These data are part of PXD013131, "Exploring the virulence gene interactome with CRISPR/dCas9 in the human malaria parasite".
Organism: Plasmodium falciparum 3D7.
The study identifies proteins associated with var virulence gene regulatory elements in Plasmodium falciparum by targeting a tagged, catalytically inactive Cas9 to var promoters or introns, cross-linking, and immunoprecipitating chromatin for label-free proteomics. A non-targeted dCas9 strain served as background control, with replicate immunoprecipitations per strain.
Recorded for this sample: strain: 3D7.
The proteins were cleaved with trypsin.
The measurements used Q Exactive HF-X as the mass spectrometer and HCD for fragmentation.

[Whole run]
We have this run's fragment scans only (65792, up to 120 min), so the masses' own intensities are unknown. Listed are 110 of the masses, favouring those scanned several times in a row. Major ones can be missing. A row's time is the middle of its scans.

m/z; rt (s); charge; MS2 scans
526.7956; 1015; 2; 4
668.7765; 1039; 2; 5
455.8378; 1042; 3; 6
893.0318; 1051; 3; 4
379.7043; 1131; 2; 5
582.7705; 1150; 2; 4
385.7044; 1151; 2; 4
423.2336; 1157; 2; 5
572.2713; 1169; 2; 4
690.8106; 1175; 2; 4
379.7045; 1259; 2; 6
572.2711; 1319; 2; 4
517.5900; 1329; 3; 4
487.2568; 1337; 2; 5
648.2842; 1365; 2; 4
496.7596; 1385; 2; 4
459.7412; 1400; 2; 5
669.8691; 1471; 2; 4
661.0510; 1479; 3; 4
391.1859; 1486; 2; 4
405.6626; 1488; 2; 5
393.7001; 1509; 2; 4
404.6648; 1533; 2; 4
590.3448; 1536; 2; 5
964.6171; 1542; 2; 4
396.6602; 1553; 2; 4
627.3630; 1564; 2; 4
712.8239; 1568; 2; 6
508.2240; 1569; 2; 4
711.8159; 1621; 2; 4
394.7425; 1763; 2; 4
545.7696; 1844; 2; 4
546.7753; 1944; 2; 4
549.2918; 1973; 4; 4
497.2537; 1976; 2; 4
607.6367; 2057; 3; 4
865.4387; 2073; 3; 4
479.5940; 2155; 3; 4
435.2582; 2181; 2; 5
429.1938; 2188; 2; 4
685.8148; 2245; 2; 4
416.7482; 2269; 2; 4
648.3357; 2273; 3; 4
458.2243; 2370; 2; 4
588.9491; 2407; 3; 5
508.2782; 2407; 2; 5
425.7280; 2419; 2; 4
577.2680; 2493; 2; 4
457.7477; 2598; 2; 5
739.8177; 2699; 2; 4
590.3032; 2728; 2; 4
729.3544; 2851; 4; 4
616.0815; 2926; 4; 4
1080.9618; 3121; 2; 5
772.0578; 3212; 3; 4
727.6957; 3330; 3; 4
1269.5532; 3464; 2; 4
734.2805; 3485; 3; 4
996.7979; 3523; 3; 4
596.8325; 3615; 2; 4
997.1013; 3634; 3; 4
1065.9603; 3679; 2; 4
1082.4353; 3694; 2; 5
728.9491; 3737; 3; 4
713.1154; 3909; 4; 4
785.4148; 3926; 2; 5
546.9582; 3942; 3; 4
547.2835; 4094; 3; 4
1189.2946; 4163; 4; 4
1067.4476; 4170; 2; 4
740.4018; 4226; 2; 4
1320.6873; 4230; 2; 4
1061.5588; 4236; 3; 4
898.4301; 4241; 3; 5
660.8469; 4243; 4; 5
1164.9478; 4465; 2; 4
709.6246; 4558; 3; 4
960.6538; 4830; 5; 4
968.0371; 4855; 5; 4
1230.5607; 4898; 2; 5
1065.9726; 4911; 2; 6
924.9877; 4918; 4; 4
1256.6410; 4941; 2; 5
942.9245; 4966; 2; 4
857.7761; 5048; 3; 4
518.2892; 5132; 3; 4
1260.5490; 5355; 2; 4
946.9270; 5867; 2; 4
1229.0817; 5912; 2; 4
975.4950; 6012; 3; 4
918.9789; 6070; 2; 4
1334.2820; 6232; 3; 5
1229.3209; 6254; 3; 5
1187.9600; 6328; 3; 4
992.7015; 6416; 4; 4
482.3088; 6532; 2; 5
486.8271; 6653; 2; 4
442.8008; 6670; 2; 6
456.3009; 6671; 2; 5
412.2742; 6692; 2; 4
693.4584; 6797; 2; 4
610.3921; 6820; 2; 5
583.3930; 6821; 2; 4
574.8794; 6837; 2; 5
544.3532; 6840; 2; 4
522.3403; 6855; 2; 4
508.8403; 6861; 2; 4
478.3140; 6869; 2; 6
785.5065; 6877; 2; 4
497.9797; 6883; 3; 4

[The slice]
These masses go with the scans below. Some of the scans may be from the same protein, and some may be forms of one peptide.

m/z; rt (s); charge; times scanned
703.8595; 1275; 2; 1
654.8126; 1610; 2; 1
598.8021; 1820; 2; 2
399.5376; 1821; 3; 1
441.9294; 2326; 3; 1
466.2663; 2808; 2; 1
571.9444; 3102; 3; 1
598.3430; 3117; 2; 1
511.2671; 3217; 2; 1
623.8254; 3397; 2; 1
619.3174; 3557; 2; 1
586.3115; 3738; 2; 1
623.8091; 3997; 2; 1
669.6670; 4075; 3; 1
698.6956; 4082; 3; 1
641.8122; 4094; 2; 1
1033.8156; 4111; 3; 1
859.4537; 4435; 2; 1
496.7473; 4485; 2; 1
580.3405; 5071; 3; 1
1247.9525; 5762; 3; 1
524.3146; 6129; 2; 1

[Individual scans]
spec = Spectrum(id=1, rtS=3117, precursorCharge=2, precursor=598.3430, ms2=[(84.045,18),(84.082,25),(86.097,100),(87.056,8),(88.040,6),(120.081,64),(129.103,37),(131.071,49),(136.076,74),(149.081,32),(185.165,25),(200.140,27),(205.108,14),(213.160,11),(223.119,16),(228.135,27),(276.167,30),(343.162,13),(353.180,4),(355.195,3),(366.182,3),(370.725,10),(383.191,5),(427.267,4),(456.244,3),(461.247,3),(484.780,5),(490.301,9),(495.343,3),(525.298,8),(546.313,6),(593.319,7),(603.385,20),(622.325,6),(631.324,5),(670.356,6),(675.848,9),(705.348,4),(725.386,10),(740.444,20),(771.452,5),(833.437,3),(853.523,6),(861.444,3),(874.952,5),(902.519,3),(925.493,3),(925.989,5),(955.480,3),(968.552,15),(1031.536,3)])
Fragment annotation:
y4+ 490.301
y5+ +L 603.385
y6+ +H 740.444
y6++ 370.725
y7+ +I 853.523
y7++ 427.267
y8+ +D 968.552
y8++ 484.780
b2+ +NL 228.135
b3+ +D 343.162
b4+ +I 456.244
a1+ 87.056
a2+ 200.140
immonium L/I 86.097
immonium D 88.040
Likeliest peptide: NLDIHLTTLR, 99%
From: AAA family ATPase, putative (PF3D7_0707400, C0H4M1)

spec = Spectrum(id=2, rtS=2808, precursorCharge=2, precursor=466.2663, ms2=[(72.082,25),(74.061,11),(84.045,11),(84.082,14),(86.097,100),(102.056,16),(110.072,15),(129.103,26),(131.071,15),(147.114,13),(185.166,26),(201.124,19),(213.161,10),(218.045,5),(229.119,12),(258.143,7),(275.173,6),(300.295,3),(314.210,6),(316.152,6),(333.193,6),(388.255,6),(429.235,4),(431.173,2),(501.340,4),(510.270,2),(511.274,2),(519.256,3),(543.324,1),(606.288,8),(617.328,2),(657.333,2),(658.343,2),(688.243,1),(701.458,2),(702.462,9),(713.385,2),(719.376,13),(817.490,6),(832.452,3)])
Fragment annotation:
y1+ +K 147.114
y2+ +W 333.193
y4+ +GE 519.256
y5+ +S 606.288
y6+ +L 719.376
y7+ +I 832.452
b2+ +VI 213.161
y1-H2O+ 129.103
a2+ 185.166
internal LS 201.124
internal LSG 258.143
internal ILS 314.210
immonium V 72.082
immonium E-H2O 84.045
immonium K-NH3 84.082
immonium L/I 86.097
immonium E 102.056
Likeliest peptide: VILSGEWK, 99%
From: Phosphatidylserine decarboxylase proenzyme (Q9GPP8)

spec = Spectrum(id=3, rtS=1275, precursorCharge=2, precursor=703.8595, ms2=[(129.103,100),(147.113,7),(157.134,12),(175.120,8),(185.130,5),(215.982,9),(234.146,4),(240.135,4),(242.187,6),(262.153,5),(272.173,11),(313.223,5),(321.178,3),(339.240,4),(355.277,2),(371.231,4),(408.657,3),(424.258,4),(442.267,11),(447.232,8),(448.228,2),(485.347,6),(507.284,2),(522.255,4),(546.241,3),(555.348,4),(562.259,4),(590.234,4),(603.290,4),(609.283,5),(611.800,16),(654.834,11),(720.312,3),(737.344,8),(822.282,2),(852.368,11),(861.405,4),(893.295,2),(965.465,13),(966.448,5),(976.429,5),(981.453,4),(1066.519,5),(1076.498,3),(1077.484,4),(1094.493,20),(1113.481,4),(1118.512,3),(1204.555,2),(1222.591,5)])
Fragment annotation:
y1+ +K 147.113
y2+ +S 234.146
y3+ +S 321.178
y5+ +SN 522.255
y6+ +S 609.283
y7+ +Q 737.344
y8+ +D 852.368
y9+ +L 965.465
y10+ +E 1094.493
y11+ +K 1222.591
y11++ 611.800
b2+ +AL 185.130
b3+ +K 313.223
b4+ +E 442.267
b5+ +L 555.348
y1-H2O+ 129.103
y7-NH3+ 720.312
y10-H2O+ 1076.498
y10-NH3+ 1077.484
y11-NH3++ 603.290
b4-H2O+ 424.258
a2+ 157.134
internal LKE 371.231
Likeliest peptide: ALKELDQSSNSSK, 99%
From: AAA family ATPase, putative (PF3D7_0707400, C0H4M1)

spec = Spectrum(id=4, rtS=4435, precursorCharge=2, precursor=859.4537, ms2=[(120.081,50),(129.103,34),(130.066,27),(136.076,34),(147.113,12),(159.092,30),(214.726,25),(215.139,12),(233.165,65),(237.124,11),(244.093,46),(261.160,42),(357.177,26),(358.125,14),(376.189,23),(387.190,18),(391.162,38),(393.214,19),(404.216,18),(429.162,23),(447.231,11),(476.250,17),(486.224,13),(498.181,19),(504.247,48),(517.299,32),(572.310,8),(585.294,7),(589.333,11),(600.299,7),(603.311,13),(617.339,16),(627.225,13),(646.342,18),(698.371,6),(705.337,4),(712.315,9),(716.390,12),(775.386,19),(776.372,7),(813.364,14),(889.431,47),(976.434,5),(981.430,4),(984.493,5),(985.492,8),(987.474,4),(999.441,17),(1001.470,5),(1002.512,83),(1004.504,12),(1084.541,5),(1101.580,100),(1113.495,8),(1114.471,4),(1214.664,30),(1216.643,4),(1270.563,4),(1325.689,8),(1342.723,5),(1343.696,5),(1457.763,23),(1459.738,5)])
Fragment annotation:
y1+ +K 147.113
y3+ +QE 404.216
y4+ +L 517.299
y5+ +E 646.342
y6+ +E 775.386
y7+ +N 889.431
y8+ +L 1002.512
y9+ +V 1101.580
y10+ +I 1214.664
y11+ +Q 1342.723
y12+ +D 1457.763
b2+ +IF 261.160
b3+ +D 376.189
b4+ +Q 504.247
y1-H2O+ 129.103
y3-NH3+ 387.190
y8-H2O+ 984.493
y8-NH3+ 985.492
y11-NH3+ 1325.689
b5-NH3+ 600.299
a2+ 233.165
a4+ 476.250
internal DQ 244.093
internal DQI 357.177
internal FDQ 391.162
internal LNEE 486.224
immonium F 120.081
Likeliest peptide: IFDQIVLNEELQEK, 99%
From: AAA family ATPase, putative (PF3D7_0707400, C0H4M1)

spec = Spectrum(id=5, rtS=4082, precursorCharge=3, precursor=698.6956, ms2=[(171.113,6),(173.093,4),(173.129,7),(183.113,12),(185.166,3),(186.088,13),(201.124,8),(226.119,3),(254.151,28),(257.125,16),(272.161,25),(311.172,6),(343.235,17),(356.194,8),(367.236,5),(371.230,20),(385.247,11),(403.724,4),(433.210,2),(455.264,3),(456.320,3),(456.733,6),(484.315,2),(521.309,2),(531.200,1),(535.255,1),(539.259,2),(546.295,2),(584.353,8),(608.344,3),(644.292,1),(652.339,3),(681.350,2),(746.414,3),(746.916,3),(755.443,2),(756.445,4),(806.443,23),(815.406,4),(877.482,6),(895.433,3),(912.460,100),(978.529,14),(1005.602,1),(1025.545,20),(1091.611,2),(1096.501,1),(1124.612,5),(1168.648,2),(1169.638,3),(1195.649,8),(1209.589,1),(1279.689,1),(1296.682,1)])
Fragment annotation:
y4+ 521.309
y5+ +S 608.344
y7+ +PT 806.443
y7++ 403.724
y8+ +A 877.482
y9+ +T 978.529
y10+ +I 1091.611
y12+ +ST 1279.689
b2+ +AN 186.088
b3+ +A 257.125
b4+ +V 356.194
b5+ +V 455.264
internal PTSF 433.210
internal PTSFL 546.295
Likeliest peptide: ANAVVDSGTSTITAPTSFLNK, 99%
From: Plasmepsin IV (PMIV, Q8IM16)
Likely co-fragmented peptide: VTAVIPYLNYSR, 2+, precursor 698.38. Ions: b2+ 201.124, b3+ 272.161, b4+ 371.230, b5+ 484.315, y4+ 539.259, y5+ 652.339, y6+ 815.406, y7+ 912.460, y8+ 1025.545, y9+ 1124.612, y10+ 1195.649

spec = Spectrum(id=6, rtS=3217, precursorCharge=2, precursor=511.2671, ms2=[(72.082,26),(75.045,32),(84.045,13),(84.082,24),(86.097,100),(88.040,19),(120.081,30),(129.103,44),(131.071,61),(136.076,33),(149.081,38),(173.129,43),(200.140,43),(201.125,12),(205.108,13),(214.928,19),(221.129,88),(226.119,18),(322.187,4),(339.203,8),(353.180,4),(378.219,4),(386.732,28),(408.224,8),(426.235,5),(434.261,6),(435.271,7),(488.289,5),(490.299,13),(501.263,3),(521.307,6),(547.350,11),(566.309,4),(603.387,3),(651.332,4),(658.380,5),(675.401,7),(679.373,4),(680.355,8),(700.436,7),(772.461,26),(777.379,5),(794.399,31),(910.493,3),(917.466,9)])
Fragment annotation:
y2+ +FR 322.187
y3+ +L 435.271
y4+ +M 566.309
y5+ +N 680.355
y6+ +N 794.399
y6-NH3+ 777.379
a2+ 200.140
immonium L/I 86.097
immonium F 120.081
Likeliest peptide: NINNMLFR, 85%
From: Uncharacterized protein (PF3D7_1206800, Q8I5X7)

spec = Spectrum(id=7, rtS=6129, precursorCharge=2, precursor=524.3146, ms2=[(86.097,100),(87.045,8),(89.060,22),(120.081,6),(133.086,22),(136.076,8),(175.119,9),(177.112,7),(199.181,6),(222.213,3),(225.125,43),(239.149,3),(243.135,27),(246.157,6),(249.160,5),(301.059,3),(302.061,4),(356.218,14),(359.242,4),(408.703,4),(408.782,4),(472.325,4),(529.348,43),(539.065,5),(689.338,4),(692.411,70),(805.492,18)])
Fragment annotation:
y1+ +R 175.119
y2+ +A 246.157
y3+ +I 359.242
y4+ +L 472.325
y5+ +G 529.348
y6+ +Y 692.411
y7+ +I 805.492
b2+ +(ac)-SI 243.135
b3+ +I 356.218
b2-H2O+ 225.125
immonium L/I 86.097
immonium Y 136.076
Likeliest peptide: (ac)-SIIYGLIAR, 99%
From: SNARE protein, putative (PF3D7_1303200.1, Q8IET3)

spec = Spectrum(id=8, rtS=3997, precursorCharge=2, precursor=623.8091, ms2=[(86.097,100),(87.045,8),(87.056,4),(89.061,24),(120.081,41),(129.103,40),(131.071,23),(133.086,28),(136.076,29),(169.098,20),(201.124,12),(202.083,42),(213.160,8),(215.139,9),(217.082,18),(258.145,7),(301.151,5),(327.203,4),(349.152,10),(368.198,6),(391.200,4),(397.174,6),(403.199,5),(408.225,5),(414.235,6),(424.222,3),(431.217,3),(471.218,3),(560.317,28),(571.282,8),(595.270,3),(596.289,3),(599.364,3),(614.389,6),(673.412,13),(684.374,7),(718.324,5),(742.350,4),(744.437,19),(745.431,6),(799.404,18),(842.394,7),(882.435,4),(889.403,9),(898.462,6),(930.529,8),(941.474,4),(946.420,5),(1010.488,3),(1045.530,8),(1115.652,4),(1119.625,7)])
Fragment annotation:
y3+ +NFK 408.225
y4+ +Y 571.282
y5+ +I 684.374
y6+ +D 799.404
y7+ +V 898.462
y8+ +F 1045.530
b2+ +SN 202.083
b3+ +F 349.152
y1-H2O+ 129.103
y3-NH3+ 391.200
immonium L/I 86.097
immonium N 87.056
immonium F 120.081
immonium Y 136.076
Likeliest peptide: SNFVDIYNFK, 99%
From: Translation initiation factor eIF2B subunit delta (PF3D7_1013900, Q8IJQ6)

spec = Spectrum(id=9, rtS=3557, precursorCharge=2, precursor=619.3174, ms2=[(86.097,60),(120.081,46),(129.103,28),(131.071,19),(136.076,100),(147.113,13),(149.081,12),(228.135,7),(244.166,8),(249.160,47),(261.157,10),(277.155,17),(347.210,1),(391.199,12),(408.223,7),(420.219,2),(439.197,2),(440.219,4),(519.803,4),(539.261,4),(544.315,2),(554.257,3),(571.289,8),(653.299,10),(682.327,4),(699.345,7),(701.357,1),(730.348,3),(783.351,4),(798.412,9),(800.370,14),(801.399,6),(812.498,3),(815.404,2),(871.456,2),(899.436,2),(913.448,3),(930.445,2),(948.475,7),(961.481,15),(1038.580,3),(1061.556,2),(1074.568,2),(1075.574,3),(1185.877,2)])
Fragment annotation:
y1+ +K 147.113
y2+ +N 261.157
y3+ +F 408.223
y4+ +Y 571.289
y5+ +Q 699.345
y6+ +V 798.412
y7+ +Y 961.481
y8+ +L 1074.568
b2+ +YL 277.155
b3+ +Y 440.219
y1-H2O+ 129.103
y3-NH3+ 391.199
y4-NH3+ 554.257
y5-NH3+ 682.327
a2+ 249.160
internal VQ 228.135
internal QYF 439.197
immonium L/I 86.097
immonium F 120.081
immonium Y 136.076
y8+ isotope 1075.574
Likeliest peptide: YLYVQYFNK, 99%
From: Acyl-CoA-binding protein, putative (PF3D7_1119000, Q8IIH7)

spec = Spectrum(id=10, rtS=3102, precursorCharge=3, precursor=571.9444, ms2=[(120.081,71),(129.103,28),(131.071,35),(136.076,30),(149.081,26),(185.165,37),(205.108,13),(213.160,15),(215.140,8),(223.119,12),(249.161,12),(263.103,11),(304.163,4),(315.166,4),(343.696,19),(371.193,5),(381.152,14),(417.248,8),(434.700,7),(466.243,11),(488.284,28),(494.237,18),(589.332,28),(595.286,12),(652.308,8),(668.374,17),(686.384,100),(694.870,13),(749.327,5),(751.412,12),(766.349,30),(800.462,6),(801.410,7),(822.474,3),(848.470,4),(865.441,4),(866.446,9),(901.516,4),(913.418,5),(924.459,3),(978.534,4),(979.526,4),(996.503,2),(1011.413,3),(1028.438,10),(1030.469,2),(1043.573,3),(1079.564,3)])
Fragment annotation:
y2+ +ER 304.163
y3+ +L 417.248
y4+ +A 488.284
y5+ +T 589.332
y6+ +P 686.384
y6++ 343.696
y7+ +D 801.410
b4+ 381.152
b5+ +I 494.237
b6+ +T 595.286
b7+ +G 652.308
b8+ +N 766.349
b9+ +F 913.418
b10+ +D 1028.438
y6-H2O+ 668.374
b8-NH3+ 749.327
b10-NH3+ 1011.413
a5+ 466.243
internal IT 215.140
internal FD 263.103
immonium F 120.081
Likeliest peptide: GGEHITGNFDPTALER, 99%
From: AAA family ATPase, putative (PF3D7_0707400, C0H4M1)

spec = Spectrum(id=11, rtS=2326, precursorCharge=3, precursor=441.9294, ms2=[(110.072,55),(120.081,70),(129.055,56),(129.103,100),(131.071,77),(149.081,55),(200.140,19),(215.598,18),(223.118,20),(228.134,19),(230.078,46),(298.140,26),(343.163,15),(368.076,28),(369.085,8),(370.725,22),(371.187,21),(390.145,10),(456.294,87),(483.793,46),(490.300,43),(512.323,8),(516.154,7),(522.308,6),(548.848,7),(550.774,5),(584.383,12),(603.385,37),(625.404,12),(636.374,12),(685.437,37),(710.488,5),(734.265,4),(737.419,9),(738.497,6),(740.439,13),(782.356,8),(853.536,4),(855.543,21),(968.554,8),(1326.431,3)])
Against scan 1, the neutral mass is about 128.09 Da heavier. The peaks in common include that scan's y4+, y5+, y6+, y6++, y7+ and y8+.
Fragment annotation:
y4+ 490.300
y5+ +L 603.385
y6+ +H 740.439
y6++ 370.725
y7+ +I 853.536
y8+ +D 968.554
immonium H 110.072
Likeliest peptide: KNLDIHLTTLR, 99%
From: AAA family ATPase, putative (PF3D7_0707400, C0H4M1)

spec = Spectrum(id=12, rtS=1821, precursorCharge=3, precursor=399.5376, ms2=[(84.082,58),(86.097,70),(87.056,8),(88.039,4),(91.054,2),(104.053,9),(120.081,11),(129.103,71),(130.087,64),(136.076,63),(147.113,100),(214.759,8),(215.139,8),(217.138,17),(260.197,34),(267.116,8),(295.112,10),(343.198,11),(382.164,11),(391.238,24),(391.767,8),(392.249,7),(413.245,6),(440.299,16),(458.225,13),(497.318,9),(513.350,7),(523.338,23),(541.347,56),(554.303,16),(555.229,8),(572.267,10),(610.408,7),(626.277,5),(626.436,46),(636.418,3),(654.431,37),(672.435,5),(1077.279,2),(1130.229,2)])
Fragment annotation:
y1+ +K 147.113
y2+ +I 260.197
y3+ +M 391.238
y4+ +Y 554.303
b3+ +KDV 343.198
b4+ +D 458.225
b5+ +N 572.267
y1-H2O+ 129.103
y1-NH3+ 130.087
b6-NH3+ 626.277
internal YM-CO 267.116
internal YM 295.112
immonium K-NH3 84.082
immonium L/I 86.097
immonium N 87.056
immonium D 88.039
immonium M 104.053
immonium Y 136.076
Likeliest peptide: KDVDNAYMIK, 99%
From: Keratin, type II cytoskeletal 2 epidermal (KRT2, P35908, Homo sapiens) (or a close relative), a common contaminant

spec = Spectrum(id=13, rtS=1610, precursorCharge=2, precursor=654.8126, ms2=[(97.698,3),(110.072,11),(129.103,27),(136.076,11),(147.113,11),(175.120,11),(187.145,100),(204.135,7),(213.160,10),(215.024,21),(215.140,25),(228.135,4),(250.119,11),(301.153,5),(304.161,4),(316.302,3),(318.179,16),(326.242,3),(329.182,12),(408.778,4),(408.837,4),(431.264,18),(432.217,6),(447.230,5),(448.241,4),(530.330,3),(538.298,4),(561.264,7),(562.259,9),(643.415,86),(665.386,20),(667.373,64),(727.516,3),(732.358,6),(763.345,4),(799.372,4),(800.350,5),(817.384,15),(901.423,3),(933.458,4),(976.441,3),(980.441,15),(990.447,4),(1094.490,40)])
Fragment annotation:
y1+ +R 175.120
y2+ +E 304.161
y3+ +Q 432.217
y4+ +E 561.264
y6+ +QQ 817.384
y7+ +Y 980.441
y8+ +N 1094.490
b2+ +TI 215.140
b3+ +N 329.182
y6-H2O+ 799.372
y6-NH3+ 800.350
a2+ 187.145
internal IN 228.135
immonium Y 136.076
Likeliest peptide: TINYQQEQER, 99%
From: AAA family ATPase, putative (PF3D7_0707400, C0H4M1)

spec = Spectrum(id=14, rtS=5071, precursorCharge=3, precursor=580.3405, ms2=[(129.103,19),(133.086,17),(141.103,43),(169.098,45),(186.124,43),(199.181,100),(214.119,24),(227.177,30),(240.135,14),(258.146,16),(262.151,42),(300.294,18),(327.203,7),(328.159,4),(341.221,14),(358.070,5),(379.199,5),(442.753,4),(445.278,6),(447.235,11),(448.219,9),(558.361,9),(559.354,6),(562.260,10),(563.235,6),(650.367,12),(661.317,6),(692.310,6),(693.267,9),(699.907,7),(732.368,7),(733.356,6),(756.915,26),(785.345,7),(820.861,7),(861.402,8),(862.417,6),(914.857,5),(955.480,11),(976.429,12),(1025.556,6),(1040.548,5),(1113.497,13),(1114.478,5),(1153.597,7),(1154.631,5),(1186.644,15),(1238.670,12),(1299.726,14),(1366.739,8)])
Fragment annotation:
y4+ 445.278
y5+ +I 558.361
y10+ 1186.644
y11+ +I 1299.726
y11++ 650.367
y12++ +V 699.907
y13++ +N 756.915
b2+ +LI 227.177
b3+ +N 341.221
y1-H2O+ 129.103
y2-NH3+ 258.146
a2+ 199.181
internal INV 327.203
Likeliest peptide: LINVIDELRDIGLQK, 90%
From: Dynamin-like protein (PF3D7_1145400, Q8IHR4)

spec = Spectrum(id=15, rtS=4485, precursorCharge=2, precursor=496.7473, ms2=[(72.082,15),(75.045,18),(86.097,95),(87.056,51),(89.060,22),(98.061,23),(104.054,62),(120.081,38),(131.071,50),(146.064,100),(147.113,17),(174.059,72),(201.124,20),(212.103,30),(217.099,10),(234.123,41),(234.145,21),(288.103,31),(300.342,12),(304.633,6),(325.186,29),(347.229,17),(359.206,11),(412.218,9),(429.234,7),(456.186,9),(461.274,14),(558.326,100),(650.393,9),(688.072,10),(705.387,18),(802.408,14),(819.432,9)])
Fragment annotation:
y1+ +K 147.113
y2+ +S 234.145
y3+ +L 347.229
y4+ +N 461.274
y5+ +P 558.326
y6+ +F 705.387
y7+ +N 819.432
b1+ +(ac)-M 174.059
b2+ +N 288.103
y7-NH3+ 802.408
a1+ 146.064
internal LS 201.124
internal PN 212.103
internal PNL 325.186
internal PNLS 412.218
immonium L/I 86.097
immonium N 87.056
immonium M 104.054
immonium F 120.081
Likeliest peptide: (ac)-MNFPNLSK, 99%
From: AAA family ATPase, putative (PF3D7_0707400, C0H4M1)

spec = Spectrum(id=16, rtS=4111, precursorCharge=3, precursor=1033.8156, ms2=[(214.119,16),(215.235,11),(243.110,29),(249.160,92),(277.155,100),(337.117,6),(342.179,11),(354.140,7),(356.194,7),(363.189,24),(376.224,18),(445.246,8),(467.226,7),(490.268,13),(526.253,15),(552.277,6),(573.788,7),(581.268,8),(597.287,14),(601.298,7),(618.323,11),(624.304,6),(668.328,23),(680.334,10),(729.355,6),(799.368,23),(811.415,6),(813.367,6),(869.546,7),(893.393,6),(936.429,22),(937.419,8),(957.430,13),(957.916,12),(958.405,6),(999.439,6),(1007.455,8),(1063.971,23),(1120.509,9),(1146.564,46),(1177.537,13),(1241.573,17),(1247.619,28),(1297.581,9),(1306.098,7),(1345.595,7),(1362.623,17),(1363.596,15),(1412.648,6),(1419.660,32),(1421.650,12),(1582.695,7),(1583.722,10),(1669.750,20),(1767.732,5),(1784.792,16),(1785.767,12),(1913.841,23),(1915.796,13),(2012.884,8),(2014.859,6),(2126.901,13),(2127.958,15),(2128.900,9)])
Fragment annotation:
y3+ +SEK 363.189
y4+ +Y 526.253
y5+ +A 597.287
y6+ +A 668.328
y7+ +M 799.368
y8+ +H 936.429
y10+ +PL 1146.564
y10++ 573.788
y11+ +T 1247.619
y11++ 624.304
y12+ +D 1362.623
y13+ +G 1419.660
y14+ +Y 1582.695
y15+ +S 1669.750
y16+ +D 1784.792
y17+ +E 1913.841
y17++ 957.430
y18+ +V 2012.884
y19+ +N 2126.901
y19++ 1063.971
y20++ +I 1120.509
y21++ +N 1177.537
y23++ +GA 1241.573
b2+ +YL 277.155
b3+ +V 376.224
b4+ +N 490.268
b5+ +Q 618.323
b26++ 1412.648
y12-NH3+ 1345.595
y16-NH3+ 1767.732
b5-NH3+ 601.298
b7-NH3+ 729.355
a2+ 249.160
internal VN 214.119
internal NQ 243.110
internal VNQ 342.179
internal GANI 356.194
Likeliest peptide: YLVNQGANINVEDSYGDTPLHMAAYSEK, 99%
From: Acyl-CoA-binding protein, putative (PF3D7_1119000, Q8IIH7)

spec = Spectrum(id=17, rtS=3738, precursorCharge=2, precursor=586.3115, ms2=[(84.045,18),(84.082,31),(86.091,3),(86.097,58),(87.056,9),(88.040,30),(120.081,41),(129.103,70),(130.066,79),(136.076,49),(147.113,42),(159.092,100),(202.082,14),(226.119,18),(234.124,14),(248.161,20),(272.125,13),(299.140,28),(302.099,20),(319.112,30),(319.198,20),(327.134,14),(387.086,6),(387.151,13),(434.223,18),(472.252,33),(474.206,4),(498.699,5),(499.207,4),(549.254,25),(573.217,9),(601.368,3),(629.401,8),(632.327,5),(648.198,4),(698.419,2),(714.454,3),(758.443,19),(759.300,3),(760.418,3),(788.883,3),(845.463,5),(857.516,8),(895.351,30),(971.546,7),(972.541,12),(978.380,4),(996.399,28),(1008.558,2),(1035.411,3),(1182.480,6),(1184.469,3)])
Fragment annotation:
y1+ +K 147.113
y4+ +PNN 472.252
y6+ +LI 698.419
y8+ +YF 1008.558
b2+ +YY 327.134
b3+ +F 474.206
y1-H2O+ 129.103
a2+ 299.140
immonium K-NH3 84.082
immonium L/I 86.097
immonium N 87.056
immonium F 120.081
immonium Y 136.076
Likeliest peptide: YYFLIPNNK, 55%
From: Serine/threonine-protein phosphatase (PF3D7_1018200, C6S3C9), if the peptide is right

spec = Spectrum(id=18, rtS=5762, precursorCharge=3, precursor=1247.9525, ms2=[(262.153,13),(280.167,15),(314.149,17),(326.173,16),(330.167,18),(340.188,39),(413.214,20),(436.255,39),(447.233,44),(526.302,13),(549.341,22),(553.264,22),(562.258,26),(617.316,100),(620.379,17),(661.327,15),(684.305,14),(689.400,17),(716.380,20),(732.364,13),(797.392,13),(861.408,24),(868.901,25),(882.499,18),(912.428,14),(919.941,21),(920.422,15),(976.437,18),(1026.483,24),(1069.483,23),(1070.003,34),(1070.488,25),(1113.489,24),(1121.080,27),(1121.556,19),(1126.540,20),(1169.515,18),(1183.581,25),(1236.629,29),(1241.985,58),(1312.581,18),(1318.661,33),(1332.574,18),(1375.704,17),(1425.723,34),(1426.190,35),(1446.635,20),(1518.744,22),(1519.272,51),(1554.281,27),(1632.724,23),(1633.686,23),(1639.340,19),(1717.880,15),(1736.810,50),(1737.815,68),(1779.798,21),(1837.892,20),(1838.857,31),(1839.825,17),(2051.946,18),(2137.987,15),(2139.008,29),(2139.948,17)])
Fragment annotation:
y4+ 553.264
y5+ +M 684.305
y6+ +L 797.392
y7+ +D 912.428
y9+ +EQ 1169.515
y10+ +Y 1332.574
y11+ +N 1446.635
b3+ +ANQ 314.149
b4+ +V 413.214
b5+ +L 526.302
b8+ +LKD 882.499
Likeliest peptide: ANQVLLKDPNITSINLDLFDANYEQDLMDYQK, 90%
From: Dynamin-like protein (PF3D7_1145400, Q8IHR4)

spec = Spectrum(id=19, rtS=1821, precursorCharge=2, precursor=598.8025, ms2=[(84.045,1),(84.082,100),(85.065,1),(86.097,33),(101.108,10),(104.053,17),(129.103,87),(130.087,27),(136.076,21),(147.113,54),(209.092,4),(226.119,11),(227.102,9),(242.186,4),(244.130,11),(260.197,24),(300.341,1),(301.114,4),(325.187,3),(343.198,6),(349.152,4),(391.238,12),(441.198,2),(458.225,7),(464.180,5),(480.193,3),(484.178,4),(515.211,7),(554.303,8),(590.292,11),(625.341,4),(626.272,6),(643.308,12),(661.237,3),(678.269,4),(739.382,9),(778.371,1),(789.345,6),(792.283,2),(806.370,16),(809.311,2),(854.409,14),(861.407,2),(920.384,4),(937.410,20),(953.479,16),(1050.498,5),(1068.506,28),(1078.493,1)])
The same neutral mass as scan 12, at another charge and at about the same time. Recurring here: scan 12's b3+, b4+, y1+, y2+, y3+ and y4+.
Fragment annotation:
y1+ +K 147.113
y2+ +I 260.197
y3+ +M 391.238
y4+ +Y 554.303
y5+ +A 625.341
y6+ +N 739.382
y7+ +D 854.409
y8+ +V 953.479
y9+ +D 1068.506
b2+ +KD 244.130
b3+ +V 343.198
b4+ +D 458.225
b6+ +NA 643.308
b7+ +Y 806.370
b8+ +M 937.410
b9+ +I 1050.498
y1-H2O+ 129.103
y1-NH3+ 130.087
y2-H2O+ 242.186
b2-H2O+ 226.119
b2-NH3+ 227.102
b3-H2O+ 325.187
b4-NH3+ 441.198
b7-NH3+ 789.345
b8-NH3+ 920.384
a1+ 101.108
a7+ 778.371
p-NH3++ 590.292
internal DNA 301.114
internal NAY 349.152
internal DNAY 464.180
internal NAYM 480.193
immonium K-NH3 84.082
immonium L/I 86.097
immonium M 104.053
immonium Y 136.076
Likeliest peptide: KDVDNAYMIK, 99%
From: Keratin, type II cytoskeletal 2 epidermal (KRT2, P35908, Homo sapiens) (or a close relative), a common contaminant

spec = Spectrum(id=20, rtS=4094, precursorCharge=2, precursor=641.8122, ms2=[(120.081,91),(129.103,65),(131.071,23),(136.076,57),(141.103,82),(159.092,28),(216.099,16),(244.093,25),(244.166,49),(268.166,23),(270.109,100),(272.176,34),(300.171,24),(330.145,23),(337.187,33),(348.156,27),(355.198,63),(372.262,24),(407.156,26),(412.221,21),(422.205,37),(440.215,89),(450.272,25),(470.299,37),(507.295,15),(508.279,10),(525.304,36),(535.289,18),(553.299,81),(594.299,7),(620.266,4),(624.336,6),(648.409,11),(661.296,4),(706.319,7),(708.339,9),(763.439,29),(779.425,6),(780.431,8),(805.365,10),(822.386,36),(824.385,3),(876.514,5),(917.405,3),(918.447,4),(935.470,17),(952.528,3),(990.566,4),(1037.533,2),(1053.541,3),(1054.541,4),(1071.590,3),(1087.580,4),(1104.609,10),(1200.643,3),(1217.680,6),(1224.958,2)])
Fragment annotation:
y5+ 594.299
y6+ +N 708.339
y7+ +N 822.386
y8+ +I 935.470
b3+ +(ac)-GTF 348.156
y7-NH3+ 805.365
y8-NH3+ 918.447
b3-H2O+ 330.145
immonium F 120.081
Likeliest peptide: (ac)-GTFINNTGNFR, 90%
From: Zinc finger protein, putative (PF3D7_0315800, O97273)

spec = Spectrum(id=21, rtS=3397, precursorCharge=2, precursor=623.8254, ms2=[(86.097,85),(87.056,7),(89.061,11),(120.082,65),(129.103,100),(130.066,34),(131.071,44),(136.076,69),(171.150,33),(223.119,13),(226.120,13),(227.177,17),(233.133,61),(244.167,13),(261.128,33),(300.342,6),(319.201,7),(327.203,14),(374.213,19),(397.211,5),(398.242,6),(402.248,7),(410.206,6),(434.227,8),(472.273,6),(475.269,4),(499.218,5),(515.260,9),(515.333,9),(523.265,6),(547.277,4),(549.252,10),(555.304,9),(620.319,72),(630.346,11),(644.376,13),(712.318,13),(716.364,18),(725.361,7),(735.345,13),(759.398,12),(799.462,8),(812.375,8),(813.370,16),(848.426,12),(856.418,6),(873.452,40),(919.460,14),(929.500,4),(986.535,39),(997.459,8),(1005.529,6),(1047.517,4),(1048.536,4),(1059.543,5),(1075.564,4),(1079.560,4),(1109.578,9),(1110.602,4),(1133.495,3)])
Fragment annotation:
y3+ +NLR 402.248
y4+ +I 515.333
y5+ +E 644.376
y6+ +D 759.398
y7+ +N 873.452
y8+ +L 986.535
b2+ +M(ox)L 261.128
b3+ +L 374.213
y7-NH3+ 856.418
a2+ 233.133
immonium L/I 86.097
immonium N 87.056
Likeliest peptide: M(ox)LLNDEINLR, 99%
From: Dynamin-like protein (PF3D7_1145400, Q8IHR4)

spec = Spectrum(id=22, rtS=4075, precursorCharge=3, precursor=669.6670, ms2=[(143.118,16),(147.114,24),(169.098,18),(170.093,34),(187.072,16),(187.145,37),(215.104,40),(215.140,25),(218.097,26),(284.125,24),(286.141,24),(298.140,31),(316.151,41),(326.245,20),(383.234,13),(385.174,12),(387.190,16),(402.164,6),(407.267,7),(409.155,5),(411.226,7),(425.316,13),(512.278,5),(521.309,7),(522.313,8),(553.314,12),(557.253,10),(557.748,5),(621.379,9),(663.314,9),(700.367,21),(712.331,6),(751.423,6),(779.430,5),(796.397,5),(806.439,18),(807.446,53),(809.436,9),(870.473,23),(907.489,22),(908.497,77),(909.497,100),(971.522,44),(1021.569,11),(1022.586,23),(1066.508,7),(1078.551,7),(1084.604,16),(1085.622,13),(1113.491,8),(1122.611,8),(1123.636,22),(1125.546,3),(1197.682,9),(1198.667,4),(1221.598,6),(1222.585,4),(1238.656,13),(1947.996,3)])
Fragment annotation:
y1+ +K 147.114
y6+ 700.367
y8+ +GI 870.473
y9+ +T 971.522
y10+ +I 1084.604
y11+ +L 1197.682
b3+ +NMY 409.155
a2+ 218.097
Likeliest peptide: NMYSANELITGITSDHLK, 90%
From: BAP29/BAP31 transmembrane domain-containing protein (PF3D7_1248300, A0A144A4T5)
Likely co-fragmented peptide: VDTLTGEVNFLK, 2+, precursor 668.36. Ions: b2+ 215.104, b3+ 316.151, y3+ 407.267, y4+ 521.309, y7+ 806.439, y8+ 907.489

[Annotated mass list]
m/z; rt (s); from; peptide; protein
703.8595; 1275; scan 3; ALKELDQSSNSSK; AAA family ATPase, putative (C0H4M1)
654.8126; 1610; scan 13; TINYQQEQER; AAA family ATPase, putative (C0H4M1)
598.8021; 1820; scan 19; KDVDNAYMIK; KRT2 of Homo sapiens (or a close relative), a contaminant
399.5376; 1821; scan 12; KDVDNAYMIK; KRT2 of Homo sapiens (or a close relative), a contaminant
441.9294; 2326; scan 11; KNLDIHLTTLR; AAA family ATPase, putative (C0H4M1)
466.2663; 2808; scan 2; VILSGEWK; Phosphatidylserine decarboxylase proenzyme (Q9GPP8)
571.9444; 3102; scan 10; GGEHITGNFDPTALER; AAA family ATPase, putative (C0H4M1)
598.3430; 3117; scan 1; NLDIHLTTLR; AAA family ATPase, putative (C0H4M1)
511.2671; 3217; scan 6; NINNMLFR; Uncharacterized protein (Q8I5X7)
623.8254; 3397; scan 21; M(ox)LLNDEINLR; Dynamin-like protein (Q8IHR4)
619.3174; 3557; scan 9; YLYVQYFNK; Acyl-CoA-binding protein, putative (Q8IIH7)
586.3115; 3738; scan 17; YYFLIPNNK (uncertain); Serine/threonine-protein phosphatase (C6S3C9), if the peptide is right
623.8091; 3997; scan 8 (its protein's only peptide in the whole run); SNFVDIYNFK; Translation initiation factor eIF2B subunit delta (Q8IJQ6) (rests on one peptide)
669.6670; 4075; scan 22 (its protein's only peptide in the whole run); NMYSANELITGITSDHLK; BAP29/BAP31 transmembrane domain-containing protein (A0A144A4T5) (rests on one peptide)
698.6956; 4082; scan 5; ANAVVDSGTSTITAPTSFLNK; PMIV
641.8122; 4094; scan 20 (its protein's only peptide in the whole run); (ac)-GTFINNTGNFR; Zinc finger protein, putative (O97273) (rests on one peptide)
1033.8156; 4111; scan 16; YLVNQGANINVEDSYGDTPLHMAAYSEK; Acyl-CoA-binding protein, putative (Q8IIH7)
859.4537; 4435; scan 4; IFDQIVLNEELQEK; AAA family ATPase, putative (C0H4M1)
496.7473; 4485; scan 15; (ac)-MNFPNLSK; AAA family ATPase, putative (C0H4M1)
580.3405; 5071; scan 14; LINVIDELRDIGLQK; Dynamin-like protein (Q8IHR4)
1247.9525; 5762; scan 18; ANQVLLKDPNITSINLDLFDANYEQDLMDYQK; Dynamin-like protein (Q8IHR4)
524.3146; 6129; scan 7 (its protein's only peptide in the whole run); (ac)-SIIYGLIAR; SNARE protein, putative (Q8IET3) (rests on one peptide)

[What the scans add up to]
- Scans 1, 3, 4, 10, 11, 13 and 15: 7 peptides of AAA family ATPase, putative (PF3D7_0707400, C0H4M1). These scans cover residues 1-8, 27-42, 46-58, 103-112, 198-208 and 324-337 of its 663 residues.
- Scans 9 and 16: 2 peptides of Acyl-CoA-binding protein, putative (PF3D7_1119000, Q8IIH7). These scans cover residues 208-216 and 313-340 of its 371 residues.
- Scans 14, 18 and 21: 3 peptides of Dynamin-like protein (PF3D7_1145400, Q8IHR4). These scans cover residues 12-26, 225-234 and 699-730 of its 837 residues.